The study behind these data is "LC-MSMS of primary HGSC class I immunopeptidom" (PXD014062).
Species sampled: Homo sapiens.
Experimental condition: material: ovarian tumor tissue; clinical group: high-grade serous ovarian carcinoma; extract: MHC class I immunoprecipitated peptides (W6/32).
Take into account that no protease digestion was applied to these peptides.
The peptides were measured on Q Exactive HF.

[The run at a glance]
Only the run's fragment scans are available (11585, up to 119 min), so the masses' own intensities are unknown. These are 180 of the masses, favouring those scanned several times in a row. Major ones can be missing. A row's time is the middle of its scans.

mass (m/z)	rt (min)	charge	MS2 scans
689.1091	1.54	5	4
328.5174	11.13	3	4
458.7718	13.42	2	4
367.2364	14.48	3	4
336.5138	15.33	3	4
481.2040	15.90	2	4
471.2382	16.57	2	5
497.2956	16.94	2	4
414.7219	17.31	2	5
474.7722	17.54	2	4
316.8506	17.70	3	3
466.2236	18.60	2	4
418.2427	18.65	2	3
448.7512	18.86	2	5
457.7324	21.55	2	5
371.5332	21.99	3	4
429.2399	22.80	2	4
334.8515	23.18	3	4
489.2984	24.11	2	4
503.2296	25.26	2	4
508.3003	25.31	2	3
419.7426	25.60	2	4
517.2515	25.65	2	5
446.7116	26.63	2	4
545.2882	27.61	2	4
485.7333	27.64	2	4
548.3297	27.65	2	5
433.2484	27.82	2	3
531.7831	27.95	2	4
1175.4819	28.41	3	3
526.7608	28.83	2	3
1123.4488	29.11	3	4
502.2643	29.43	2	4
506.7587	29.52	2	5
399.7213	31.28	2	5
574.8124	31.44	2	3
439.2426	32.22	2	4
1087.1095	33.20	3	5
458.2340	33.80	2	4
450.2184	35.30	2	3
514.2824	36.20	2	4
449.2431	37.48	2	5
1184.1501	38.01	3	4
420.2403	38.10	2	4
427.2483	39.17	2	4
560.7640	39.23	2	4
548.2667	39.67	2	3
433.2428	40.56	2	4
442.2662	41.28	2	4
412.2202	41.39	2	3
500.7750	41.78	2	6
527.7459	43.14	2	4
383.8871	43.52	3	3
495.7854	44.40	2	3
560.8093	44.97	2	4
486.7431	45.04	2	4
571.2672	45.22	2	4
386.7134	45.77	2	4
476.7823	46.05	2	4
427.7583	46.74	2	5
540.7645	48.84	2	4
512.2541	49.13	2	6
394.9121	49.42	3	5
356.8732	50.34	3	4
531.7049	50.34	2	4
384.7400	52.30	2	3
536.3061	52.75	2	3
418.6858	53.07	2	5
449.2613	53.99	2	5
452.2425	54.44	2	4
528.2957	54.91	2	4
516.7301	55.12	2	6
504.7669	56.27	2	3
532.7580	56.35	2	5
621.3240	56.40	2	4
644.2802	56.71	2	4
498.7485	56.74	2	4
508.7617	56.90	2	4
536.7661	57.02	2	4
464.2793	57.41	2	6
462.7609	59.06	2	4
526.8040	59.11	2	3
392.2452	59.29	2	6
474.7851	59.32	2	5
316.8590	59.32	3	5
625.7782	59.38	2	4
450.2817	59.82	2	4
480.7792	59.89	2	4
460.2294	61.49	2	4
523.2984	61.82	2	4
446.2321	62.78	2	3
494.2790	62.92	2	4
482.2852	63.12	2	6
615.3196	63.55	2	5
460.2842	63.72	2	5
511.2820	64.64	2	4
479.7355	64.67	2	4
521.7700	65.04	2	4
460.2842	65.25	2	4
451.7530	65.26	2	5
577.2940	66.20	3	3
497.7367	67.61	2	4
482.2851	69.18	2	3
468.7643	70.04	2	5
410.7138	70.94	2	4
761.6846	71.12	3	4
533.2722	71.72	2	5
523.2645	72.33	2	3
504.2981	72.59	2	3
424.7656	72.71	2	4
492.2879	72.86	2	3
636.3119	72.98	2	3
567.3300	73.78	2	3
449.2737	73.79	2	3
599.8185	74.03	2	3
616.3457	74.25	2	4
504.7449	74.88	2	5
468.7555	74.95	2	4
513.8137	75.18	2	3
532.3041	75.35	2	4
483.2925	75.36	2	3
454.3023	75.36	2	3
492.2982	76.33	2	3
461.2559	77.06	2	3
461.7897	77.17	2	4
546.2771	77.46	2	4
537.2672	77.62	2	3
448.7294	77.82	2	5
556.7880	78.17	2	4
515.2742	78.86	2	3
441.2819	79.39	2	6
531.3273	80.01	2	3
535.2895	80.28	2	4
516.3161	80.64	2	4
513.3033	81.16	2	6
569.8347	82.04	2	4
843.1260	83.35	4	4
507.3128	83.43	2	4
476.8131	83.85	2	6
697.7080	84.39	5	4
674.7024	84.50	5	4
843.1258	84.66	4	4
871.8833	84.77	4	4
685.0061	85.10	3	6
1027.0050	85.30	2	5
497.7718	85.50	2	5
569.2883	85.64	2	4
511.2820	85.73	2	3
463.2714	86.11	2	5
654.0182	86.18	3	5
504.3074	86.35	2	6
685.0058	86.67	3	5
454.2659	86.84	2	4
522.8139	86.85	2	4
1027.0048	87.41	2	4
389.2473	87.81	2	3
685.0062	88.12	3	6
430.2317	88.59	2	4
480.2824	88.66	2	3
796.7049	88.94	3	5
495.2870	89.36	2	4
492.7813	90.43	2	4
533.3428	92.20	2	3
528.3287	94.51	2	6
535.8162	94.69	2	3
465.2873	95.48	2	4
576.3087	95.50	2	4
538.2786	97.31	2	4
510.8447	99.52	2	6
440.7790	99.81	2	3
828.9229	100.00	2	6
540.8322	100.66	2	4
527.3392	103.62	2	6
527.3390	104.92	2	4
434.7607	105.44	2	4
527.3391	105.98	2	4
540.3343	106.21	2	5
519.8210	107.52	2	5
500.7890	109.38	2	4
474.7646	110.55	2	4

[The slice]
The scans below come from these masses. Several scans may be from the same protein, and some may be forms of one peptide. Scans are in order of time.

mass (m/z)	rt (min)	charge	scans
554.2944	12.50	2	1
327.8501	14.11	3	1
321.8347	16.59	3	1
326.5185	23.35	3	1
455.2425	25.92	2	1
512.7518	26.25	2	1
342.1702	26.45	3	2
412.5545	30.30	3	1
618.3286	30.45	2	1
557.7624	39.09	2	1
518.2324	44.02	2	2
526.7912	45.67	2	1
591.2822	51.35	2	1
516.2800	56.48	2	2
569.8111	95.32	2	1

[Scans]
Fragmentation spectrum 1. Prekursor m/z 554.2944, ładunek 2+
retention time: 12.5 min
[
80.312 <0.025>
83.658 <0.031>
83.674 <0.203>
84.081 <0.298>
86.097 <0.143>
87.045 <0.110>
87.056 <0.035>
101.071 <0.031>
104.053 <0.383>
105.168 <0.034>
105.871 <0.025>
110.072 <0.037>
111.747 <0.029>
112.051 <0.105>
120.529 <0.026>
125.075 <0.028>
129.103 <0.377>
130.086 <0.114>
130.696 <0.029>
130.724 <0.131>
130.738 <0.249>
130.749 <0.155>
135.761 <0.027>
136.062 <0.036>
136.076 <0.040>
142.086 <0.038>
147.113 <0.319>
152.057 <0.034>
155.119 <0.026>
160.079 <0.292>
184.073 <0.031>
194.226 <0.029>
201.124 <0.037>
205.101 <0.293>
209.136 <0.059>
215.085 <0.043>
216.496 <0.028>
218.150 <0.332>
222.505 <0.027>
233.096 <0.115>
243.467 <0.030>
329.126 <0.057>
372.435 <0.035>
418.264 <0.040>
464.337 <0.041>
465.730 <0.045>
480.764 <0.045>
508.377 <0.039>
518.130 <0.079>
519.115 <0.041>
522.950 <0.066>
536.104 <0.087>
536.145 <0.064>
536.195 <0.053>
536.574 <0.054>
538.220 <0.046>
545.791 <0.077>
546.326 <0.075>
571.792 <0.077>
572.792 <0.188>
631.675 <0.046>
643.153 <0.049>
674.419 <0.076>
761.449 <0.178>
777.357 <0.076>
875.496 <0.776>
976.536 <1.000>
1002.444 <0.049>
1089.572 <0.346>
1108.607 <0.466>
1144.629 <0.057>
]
Best match: MTNSKQSIAK, 99%
Peak labels:
ion	m/z
y1	147.113
y2	218.150
y4	418.264
y5	546.326
y6	674.419
y7	761.449
y8	875.496
y9	976.536
b2	233.096
b7	777.357
y1-H2O	129.103
y1-NH3	130.086
y2-NH3	201.124
b2-H2O	215.085
b3-H2O	329.126
a2	205.101
imm(K-NH3)	84.081
imm(L/I)	86.097
imm(N)	87.056
imm(Q)	101.071
imm(M)	104.053

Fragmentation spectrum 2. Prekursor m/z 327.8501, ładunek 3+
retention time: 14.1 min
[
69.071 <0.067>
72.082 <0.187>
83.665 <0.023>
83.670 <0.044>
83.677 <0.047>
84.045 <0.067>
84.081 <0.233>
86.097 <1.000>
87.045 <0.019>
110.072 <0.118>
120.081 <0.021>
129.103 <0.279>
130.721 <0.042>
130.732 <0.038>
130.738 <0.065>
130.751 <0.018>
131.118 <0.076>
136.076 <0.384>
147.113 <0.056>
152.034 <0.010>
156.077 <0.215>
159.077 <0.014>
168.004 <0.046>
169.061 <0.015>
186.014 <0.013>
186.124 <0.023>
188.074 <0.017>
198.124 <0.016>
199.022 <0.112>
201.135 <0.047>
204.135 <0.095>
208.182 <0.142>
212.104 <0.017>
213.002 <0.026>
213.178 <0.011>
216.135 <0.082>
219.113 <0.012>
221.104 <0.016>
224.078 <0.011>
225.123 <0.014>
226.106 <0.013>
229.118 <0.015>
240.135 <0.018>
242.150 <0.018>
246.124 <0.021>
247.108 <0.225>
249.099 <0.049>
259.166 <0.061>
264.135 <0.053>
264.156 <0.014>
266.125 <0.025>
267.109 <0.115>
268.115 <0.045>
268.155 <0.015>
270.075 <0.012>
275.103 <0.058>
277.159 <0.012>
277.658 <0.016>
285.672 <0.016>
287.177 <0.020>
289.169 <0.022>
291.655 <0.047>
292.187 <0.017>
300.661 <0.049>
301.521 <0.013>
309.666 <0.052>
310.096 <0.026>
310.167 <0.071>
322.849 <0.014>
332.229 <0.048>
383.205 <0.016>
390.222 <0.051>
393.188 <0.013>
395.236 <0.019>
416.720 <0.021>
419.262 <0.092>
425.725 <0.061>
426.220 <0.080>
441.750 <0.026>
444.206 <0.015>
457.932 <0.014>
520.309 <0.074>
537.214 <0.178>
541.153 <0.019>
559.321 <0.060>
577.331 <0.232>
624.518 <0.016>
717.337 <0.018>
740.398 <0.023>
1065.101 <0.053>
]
Best match: IQYGTSKGK, 99%
Peak labels:
ion	m/z
y1	147.113
y2	204.135
y3	332.229
y4	419.262
y5	520.309
y6	577.331
y6++	289.169
y7	740.398
b2	242.150
y1-H2O	129.103
y2-H2O	186.124
y6-H2O	559.321
y8-H2O++	425.725
y8-NH3++	426.220
b2-NH3	225.123
imm(Q-NH3)	84.045
imm(K-NH3)	84.081
imm(L/I)	86.097
imm(Y)	136.076

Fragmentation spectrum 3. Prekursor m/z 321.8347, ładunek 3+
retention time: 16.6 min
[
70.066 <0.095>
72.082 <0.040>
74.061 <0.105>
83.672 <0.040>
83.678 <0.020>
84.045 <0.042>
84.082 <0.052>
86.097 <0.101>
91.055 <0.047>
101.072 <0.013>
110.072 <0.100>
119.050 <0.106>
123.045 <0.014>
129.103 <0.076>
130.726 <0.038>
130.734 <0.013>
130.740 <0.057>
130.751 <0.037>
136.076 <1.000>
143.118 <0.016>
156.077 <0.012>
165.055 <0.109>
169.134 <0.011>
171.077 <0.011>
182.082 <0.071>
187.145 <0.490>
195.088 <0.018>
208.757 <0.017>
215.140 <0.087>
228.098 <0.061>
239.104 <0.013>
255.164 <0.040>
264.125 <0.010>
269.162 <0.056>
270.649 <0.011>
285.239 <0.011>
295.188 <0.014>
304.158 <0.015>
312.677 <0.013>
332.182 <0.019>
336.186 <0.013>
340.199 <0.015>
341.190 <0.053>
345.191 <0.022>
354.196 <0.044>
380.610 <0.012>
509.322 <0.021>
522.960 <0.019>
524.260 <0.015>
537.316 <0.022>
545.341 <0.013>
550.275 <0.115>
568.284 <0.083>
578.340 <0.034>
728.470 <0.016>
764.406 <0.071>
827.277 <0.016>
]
Best match: no reliable match

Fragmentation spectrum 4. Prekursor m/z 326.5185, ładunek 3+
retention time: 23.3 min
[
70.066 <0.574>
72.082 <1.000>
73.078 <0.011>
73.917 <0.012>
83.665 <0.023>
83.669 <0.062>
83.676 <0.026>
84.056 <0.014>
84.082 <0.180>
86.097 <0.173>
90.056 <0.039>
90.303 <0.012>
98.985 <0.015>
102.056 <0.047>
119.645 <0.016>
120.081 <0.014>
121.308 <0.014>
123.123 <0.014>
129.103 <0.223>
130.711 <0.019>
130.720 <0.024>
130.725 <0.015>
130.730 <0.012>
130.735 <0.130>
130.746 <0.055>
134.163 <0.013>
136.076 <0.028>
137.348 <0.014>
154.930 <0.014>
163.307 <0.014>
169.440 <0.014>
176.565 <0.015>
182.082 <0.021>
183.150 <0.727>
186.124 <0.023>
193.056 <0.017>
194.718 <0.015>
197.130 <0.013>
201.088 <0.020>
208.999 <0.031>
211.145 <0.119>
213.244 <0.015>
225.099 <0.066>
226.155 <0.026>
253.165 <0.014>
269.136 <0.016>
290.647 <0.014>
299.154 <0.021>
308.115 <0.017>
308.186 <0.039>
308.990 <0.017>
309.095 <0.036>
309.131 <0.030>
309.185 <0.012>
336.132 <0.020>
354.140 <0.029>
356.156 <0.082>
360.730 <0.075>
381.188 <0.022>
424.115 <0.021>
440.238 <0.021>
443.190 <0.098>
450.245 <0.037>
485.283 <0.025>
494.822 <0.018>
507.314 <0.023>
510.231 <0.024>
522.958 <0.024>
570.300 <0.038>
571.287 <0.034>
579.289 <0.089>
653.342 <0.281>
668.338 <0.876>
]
Best match: VPIPKSHEA, 99%
Peak labels:
ion	m/z
y1	90.056
y3	356.156
y4	443.190
y5	571.287
y6	668.338
b2	197.130
y2-H2O	201.088
int(PI-CO)	183.150
int(PI)	211.145
int(SH)	225.099
int(PK)	226.155
int(SHE-H2O)	336.132
int(SHE)	354.140
int(PKSH)	450.245
int(PKSHE)	579.289
imm(P)	70.066
imm(V)	72.082
imm(K-NH3)	84.082
imm(L/I)	86.097
imm(E)	102.056

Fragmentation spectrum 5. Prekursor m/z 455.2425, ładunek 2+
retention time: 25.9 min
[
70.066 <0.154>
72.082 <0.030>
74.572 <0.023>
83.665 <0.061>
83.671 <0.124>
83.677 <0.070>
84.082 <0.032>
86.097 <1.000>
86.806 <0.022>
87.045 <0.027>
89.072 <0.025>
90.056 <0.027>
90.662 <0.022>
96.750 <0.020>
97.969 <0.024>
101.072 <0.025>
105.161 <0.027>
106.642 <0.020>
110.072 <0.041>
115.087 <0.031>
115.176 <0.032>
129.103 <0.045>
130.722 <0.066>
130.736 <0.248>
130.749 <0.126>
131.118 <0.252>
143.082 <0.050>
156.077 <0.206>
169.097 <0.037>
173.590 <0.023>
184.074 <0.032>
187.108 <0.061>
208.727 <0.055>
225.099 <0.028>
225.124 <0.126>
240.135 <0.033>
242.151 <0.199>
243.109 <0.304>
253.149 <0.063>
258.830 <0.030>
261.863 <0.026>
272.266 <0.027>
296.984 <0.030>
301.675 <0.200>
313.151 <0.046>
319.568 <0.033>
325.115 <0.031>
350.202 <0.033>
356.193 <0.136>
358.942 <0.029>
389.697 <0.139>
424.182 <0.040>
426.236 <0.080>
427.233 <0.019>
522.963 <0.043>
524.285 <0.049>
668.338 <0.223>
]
Best match: IQSGPALSH, 99%
Peak labels:
ion	m/z
y1	156.077
y2	243.109
y3	356.193
y4	427.233
y5	524.285
y7	668.338
b2	242.151
y2-H2O	225.099
y8-H2O++	389.697
b2-NH3	225.124
int(PA)	169.097
int(SGPA)	313.151
imm(P)	70.066
imm(L/I)	86.097
imm(Q)	101.072
imm(H)	110.072

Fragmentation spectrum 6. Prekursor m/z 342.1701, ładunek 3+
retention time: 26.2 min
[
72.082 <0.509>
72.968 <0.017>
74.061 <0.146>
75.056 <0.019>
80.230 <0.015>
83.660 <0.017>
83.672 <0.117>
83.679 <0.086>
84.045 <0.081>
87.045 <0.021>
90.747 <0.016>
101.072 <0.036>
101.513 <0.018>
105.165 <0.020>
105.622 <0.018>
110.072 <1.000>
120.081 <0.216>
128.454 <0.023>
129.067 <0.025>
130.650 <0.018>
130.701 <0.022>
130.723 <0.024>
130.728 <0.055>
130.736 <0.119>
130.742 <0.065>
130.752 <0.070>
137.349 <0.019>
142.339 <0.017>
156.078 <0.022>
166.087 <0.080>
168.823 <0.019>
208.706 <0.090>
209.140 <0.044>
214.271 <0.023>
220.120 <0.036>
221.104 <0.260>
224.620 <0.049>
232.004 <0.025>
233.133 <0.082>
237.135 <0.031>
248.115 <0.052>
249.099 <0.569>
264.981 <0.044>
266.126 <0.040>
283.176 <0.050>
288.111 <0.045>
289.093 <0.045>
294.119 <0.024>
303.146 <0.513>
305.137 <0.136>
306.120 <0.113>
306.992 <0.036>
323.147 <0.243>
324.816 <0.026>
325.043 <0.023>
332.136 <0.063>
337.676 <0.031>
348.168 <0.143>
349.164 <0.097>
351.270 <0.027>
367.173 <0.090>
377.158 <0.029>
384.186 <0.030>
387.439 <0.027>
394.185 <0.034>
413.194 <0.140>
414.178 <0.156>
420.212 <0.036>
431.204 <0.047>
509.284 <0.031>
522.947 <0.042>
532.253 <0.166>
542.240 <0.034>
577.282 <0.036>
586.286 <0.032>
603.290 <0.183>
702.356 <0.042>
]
Best match: GQHVATQHF, 99%
Peak labels:
ion	m/z
y1	166.087
y2	303.146
y3	431.204
y4	532.253
y5	603.290
y6	702.356
y7++	420.212
b3	323.147
y3-H2O	413.194
y3-NH3	414.178
b3-H2O	305.137
b3-NH3	306.120
int(HV-CO)	209.140
int(HV)	237.135
int(QH)	266.126
int(TQH-H2O)	349.164
int(TQH)	367.173
imm(V)	72.082
imm(T)	74.061
imm(Q-NH3)	84.045
imm(Q)	101.072
imm(H)	110.072
imm(F)	120.081

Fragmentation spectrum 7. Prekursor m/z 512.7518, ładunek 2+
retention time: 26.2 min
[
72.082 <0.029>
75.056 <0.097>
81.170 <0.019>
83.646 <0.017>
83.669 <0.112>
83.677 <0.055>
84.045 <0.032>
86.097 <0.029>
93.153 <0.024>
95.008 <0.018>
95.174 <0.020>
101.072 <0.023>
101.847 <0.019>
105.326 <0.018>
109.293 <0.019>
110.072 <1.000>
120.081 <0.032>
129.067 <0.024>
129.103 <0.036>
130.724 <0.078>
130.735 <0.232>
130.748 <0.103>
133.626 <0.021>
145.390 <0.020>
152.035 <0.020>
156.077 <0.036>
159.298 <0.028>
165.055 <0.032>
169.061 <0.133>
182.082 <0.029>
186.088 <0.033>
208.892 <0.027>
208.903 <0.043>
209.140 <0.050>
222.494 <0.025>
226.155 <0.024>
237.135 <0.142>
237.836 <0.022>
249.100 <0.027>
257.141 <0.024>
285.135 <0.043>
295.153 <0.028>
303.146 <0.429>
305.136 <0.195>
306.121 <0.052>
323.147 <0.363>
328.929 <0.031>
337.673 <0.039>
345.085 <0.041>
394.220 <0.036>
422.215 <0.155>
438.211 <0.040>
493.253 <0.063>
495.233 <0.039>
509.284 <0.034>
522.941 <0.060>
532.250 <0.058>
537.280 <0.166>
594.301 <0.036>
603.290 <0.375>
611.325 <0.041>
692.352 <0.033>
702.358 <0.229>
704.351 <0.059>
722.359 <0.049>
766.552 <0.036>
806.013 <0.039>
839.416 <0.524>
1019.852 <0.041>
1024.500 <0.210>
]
The same neutral mass as scan 6, in a different charge state and at about the same time. The peaks in common include that scan's b3, y2, y4, y5 and y6.
Best match: GQHVATQHF, 99%
Peak labels:
ion	m/z
y2	303.146
y4	532.250
y5	603.290
y6	702.358
y7	839.416
b2	186.088
b3	323.147
b4	422.215
b5	493.253
b6	594.301
b7	722.359
y2-H2O	285.135
b2-NH3	169.061
b3-H2O	305.136
b3-NH3	306.121
b7-H2O	704.351
a3	295.153
a4	394.220
precursor	1024.500
int(HV-CO)	209.140
int(HV)	237.135
int(ATQH)	438.211
imm(V)	72.082
imm(Q-NH3)	84.045
imm(Q)	101.072
imm(H)	110.072
imm(F)	120.081

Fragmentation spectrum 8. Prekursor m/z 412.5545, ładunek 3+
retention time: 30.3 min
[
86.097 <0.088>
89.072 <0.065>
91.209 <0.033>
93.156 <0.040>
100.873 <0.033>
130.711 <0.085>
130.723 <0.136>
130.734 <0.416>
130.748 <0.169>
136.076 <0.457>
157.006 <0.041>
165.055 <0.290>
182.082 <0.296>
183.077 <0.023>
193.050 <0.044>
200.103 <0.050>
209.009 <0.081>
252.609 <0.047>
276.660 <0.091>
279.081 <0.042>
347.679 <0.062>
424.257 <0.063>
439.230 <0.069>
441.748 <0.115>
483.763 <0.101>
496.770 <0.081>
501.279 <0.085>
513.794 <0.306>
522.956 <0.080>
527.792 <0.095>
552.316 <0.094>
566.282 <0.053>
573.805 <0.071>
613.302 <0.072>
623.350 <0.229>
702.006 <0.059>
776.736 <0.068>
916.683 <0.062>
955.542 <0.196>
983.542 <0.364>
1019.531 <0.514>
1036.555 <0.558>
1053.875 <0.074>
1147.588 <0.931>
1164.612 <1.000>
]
Best match: AQRQEIRTAY, 99%
Peak labels:
ion	m/z
y1	182.082
y5	623.350
y8	1036.555
y9	1164.612
b2	200.103
b5	613.302
b7++	441.748
b8	983.542
b9++	527.792
y8-NH3	1019.531
y9-NH3	1147.588
y9-H2O++	573.805
b2-NH3	183.077
b8-NH3++	483.763
a8	955.542
imm(L/I)	86.097
imm(Y)	136.076

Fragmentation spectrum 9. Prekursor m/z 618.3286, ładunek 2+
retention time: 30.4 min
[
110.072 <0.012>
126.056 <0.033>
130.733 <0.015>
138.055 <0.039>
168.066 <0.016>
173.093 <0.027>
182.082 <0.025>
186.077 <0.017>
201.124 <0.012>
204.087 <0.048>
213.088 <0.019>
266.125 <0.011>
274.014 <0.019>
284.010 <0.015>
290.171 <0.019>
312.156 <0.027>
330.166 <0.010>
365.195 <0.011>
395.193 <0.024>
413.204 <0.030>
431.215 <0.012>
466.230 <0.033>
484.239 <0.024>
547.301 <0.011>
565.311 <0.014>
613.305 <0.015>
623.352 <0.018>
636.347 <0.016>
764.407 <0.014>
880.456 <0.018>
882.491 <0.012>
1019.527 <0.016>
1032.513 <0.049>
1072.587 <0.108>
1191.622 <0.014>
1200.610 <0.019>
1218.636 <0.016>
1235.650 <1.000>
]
The same neutral mass as scan 8, at another charge and at about the same time. Recurring here: scan 8's b5, y1 and y5.
Best match: AQRQEIRTAY, 90%
Peak labels:
ion	m/z
y1	182.082
y5	623.352
y7	880.456
b5	613.305
b7	882.491
y8-NH3	1019.527
precursor	1235.650

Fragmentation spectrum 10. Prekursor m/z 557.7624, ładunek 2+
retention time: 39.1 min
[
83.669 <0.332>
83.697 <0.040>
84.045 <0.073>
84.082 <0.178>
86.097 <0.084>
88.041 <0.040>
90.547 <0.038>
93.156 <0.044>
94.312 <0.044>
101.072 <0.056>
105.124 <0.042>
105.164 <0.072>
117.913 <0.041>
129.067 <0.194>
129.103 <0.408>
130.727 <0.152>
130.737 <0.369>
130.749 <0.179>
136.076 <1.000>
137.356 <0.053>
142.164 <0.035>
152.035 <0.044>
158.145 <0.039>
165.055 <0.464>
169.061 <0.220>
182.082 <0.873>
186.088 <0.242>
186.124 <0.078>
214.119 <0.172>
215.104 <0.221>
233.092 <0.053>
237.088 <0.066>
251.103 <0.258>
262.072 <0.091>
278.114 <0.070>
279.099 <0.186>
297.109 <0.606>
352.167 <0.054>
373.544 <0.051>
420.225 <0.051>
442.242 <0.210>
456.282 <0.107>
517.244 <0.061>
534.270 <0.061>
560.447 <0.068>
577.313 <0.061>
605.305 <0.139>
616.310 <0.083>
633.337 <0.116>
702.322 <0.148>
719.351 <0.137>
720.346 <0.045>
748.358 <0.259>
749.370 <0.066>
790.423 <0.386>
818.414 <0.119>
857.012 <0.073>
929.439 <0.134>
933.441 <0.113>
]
Best match: GQKQYNVDY, 99%
Peak labels:
ion	m/z
y1	182.082
y2	297.109
y7	929.439
b2	186.088
b4	442.242
b5	605.305
b6	719.351
b7	818.414
b8	933.441
y2-H2O	279.099
b2-NH3	169.061
b6-NH3	702.322
a5	577.313
a7	790.423
int(NV-CO)	186.124
int(NV)	214.119
int(VD)	215.104
int(YN)	278.114
int(KQY)	420.225
int(KQYN)	534.270
imm(Q-NH3)	84.045
imm(K-NH3)	84.082
imm(D)	88.041
imm(Q)	101.072
imm(Y)	136.076

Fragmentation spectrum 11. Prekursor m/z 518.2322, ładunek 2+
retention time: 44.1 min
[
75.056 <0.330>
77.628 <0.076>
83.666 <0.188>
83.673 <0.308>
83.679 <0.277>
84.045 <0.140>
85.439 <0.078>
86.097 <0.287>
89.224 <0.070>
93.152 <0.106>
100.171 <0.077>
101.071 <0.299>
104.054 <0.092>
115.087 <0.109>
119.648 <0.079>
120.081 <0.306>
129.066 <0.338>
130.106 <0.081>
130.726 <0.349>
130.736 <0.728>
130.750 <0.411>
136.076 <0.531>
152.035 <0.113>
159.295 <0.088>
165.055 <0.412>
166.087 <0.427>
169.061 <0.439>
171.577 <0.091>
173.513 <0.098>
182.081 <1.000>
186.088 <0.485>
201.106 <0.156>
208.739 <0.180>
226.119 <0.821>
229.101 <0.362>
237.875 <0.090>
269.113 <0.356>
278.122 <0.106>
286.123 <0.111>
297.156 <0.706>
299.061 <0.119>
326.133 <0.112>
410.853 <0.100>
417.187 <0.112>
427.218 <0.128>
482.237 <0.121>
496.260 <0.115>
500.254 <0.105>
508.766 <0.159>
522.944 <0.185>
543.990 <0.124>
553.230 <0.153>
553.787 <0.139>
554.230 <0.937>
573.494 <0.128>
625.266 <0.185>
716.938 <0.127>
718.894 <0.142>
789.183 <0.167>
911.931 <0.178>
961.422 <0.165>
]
Best match: GQPQAPMGSY, 99%
Peak labels:
ion	m/z
y1	182.081
y2	269.113
y3	326.133
y5	554.230
y6	625.266
b2	186.088
b5	482.237
b2-NH3	169.061
int(PMG)	286.123
int(PQA)	297.156
imm(Q-NH3)	84.045
imm(Q)	101.071
imm(M)	104.054
imm(Y)	136.076

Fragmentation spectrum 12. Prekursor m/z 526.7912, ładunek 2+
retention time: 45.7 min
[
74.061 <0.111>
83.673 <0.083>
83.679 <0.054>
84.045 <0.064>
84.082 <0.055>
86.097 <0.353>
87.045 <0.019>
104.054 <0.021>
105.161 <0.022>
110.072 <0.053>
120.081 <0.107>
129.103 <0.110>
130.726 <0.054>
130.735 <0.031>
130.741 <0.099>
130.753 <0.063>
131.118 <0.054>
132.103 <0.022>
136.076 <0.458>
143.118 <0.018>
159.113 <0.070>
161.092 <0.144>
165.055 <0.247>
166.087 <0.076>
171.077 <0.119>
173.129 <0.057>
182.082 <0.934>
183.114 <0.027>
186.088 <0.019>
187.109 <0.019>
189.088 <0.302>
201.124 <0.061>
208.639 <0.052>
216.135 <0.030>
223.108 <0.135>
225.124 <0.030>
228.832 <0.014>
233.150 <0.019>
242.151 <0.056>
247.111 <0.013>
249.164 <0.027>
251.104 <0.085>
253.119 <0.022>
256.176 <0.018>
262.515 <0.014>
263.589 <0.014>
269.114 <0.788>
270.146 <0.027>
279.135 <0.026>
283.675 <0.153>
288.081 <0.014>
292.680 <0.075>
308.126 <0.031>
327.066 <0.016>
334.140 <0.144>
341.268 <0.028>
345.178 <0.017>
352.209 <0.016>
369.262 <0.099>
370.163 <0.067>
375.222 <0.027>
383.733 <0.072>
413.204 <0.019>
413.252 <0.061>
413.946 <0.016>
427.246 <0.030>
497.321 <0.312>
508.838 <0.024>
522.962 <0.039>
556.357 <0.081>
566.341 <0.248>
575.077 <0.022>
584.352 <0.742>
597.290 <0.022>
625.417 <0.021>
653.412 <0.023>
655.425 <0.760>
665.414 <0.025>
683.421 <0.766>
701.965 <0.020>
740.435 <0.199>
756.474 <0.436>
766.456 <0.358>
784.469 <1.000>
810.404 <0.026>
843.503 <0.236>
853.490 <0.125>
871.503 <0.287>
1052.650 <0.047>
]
Best match: RVIQSVTSY, 99%
Peak labels:
ion	m/z
y1	182.082
y2	269.114
y3	370.163
b2	256.176
b3	369.262
b4	497.321
b4++	249.164
b5	584.352
b5++	292.680
b6	683.421
b7	784.469
b8	871.503
y2-H2O	251.104
b5-H2O	566.341
b5-H2O++	283.675
b6-H2O	665.414
b7-H2O	766.456
b7-H2O++	383.733
b8-H2O	853.490
b8-H2O++	427.246
a3	341.268
a5	556.357
a6	655.425
a7	756.474
a8	843.503
int(SV-CO)	159.113
int(TS-CO)	161.092
int(TS-H2O)	171.077
int(VT-CO)	173.129
int(VT-H2O)	183.114
int(SV)	187.109
int(TS)	189.088
int(VT)	201.124
int(IQ)	242.151
imm(T)	74.061
imm(Q-NH3)	84.045
imm(L/I)	86.097
imm(Y)	136.076

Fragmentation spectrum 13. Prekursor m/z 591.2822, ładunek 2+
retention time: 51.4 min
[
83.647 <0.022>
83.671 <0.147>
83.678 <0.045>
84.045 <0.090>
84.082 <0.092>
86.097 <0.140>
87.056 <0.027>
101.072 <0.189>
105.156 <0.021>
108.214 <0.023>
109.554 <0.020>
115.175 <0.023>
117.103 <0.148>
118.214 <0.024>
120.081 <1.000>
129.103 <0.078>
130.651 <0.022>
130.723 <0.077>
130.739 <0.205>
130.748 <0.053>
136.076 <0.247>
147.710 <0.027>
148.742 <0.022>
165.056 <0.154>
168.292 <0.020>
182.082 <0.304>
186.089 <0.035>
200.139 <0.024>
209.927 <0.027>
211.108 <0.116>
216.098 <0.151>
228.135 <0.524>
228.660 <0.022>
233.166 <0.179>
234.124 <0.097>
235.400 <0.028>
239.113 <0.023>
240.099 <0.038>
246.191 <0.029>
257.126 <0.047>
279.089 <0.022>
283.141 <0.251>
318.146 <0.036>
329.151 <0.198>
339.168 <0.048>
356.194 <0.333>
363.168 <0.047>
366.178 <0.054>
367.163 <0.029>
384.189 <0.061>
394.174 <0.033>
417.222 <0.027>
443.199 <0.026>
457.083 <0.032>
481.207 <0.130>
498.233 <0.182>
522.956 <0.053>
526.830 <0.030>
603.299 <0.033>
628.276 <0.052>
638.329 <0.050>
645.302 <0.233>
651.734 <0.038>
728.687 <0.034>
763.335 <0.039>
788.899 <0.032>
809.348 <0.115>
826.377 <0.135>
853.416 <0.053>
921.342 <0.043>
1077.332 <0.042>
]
Best match: VQQPGQTNFY, 99%
Peak labels:
ion	m/z
y1	182.082
y2	329.151
y3	443.199
y7	826.377
b2	228.135
b3	356.194
b6	638.329
b8	853.416
y7-NH3	809.348
b2-NH3	211.108
b3-NH3	339.168
a2	200.139
int(GQ)	186.089
int(TN)	216.098
int(QQ)	257.126
int(QPG)	283.141
int(TNF)	363.168
int(PGQT)	384.189
int(PGQTN)	498.233
int(PGQTNF)	645.302
imm(Q-NH3)	84.045
imm(N)	87.056
imm(Q)	101.072
imm(F)	120.081
imm(Y)	136.076

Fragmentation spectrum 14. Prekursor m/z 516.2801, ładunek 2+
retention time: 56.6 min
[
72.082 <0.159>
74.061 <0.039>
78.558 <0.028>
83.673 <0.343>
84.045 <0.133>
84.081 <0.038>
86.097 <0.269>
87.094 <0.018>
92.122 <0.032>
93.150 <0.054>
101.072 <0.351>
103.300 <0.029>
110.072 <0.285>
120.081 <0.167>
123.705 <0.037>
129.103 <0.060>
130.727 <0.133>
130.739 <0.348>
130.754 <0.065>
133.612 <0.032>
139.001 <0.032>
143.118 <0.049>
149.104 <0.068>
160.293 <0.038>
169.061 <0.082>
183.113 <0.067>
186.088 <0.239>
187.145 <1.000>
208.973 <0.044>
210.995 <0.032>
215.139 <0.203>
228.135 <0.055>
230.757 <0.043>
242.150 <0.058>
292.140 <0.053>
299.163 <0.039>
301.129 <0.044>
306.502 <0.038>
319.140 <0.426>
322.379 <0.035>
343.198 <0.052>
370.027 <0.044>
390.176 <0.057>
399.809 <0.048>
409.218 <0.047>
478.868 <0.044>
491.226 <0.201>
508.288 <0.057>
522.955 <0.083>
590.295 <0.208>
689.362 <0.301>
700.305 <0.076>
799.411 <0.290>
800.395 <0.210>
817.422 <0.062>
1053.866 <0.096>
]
Best match: TLQVVTAHY, 99%
Peak labels:
ion	m/z
y2	319.140
y3	390.176
y4	491.226
y5	590.295
y6	689.362
y7	817.422
y7++	409.218
b2	215.139
b3	343.198
y2-H2O	301.129
y7-H2O	799.411
y7-NH3	800.395
a1	74.061
a2	187.145
int(QV)	228.135
int(LQ)	242.150
imm(V)	72.082
imm(Q-NH3)	84.045
imm(L/I)	86.097
imm(Q)	101.072
imm(H)	110.072

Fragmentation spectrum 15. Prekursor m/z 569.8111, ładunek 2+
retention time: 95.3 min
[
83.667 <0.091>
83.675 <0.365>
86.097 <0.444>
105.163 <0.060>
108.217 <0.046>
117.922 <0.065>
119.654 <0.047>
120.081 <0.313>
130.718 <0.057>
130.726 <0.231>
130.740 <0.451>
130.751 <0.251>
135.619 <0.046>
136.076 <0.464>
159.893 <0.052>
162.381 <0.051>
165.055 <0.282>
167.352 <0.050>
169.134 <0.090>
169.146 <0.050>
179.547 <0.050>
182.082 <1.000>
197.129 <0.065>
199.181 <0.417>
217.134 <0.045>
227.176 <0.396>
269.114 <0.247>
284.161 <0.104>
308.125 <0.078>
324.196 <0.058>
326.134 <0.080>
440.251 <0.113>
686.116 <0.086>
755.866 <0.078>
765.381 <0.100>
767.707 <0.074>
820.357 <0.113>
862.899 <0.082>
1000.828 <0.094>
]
Best match: ILFPVSGVGSY, 99%
Peak labels:
ion	m/z
y1	182.082
y2	269.114
y3	326.134
y8	765.381
b2	227.176
y3-H2O	308.125
a2	199.181
int(PV-CO)	169.134
int(PV)	197.129
int(PVS)	284.161
int(PVSGV)	440.251
imm(L/I)	86.097
imm(F)	120.081
imm(Y)	136.076

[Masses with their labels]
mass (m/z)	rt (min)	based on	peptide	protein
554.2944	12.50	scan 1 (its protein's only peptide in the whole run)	MTNSKQSIAK	VCL (rests on one peptide)
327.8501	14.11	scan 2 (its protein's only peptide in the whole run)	IQYGTSKGK	SMARCA1 (rests on one peptide)
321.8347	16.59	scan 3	unknown	-
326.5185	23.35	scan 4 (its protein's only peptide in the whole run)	VPIPKSHEA	MANBAL (rests on one peptide)
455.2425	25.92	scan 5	IQSGPALSH	NCOA5
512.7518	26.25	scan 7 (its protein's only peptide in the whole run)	GQHVATQHF	GPAA1 (rests on one peptide)
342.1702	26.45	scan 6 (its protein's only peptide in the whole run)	GQHVATQHF	GPAA1 (rests on one peptide)
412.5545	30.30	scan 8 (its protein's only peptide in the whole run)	AQRQEIRTAY	ANXA4 (rests on one peptide)
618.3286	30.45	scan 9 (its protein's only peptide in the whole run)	AQRQEIRTAY	ANXA4 (rests on one peptide)
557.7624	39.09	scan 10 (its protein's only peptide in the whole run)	GQKQYNVDY	COPS4 (rests on one peptide)
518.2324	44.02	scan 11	GQPQAPMGSY	NCOA5
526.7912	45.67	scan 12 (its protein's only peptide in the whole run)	RVIQSVTSY	DNAJC6 (rests on one peptide)
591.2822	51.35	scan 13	VQQPGQTNFY	PRRC2C
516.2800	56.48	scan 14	TLQVVTAHY	ECE1
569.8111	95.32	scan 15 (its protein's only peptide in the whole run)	ILFPVSGVGSY	SNX29 (rests on one peptide)

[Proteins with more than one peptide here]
- Scans 5 and 11: 2 peptides of Nuclear receptor coactivator 5 (NCOA5, Q9HCD5). These scans cover residues 548-556 and 566-575 of its 579 residues.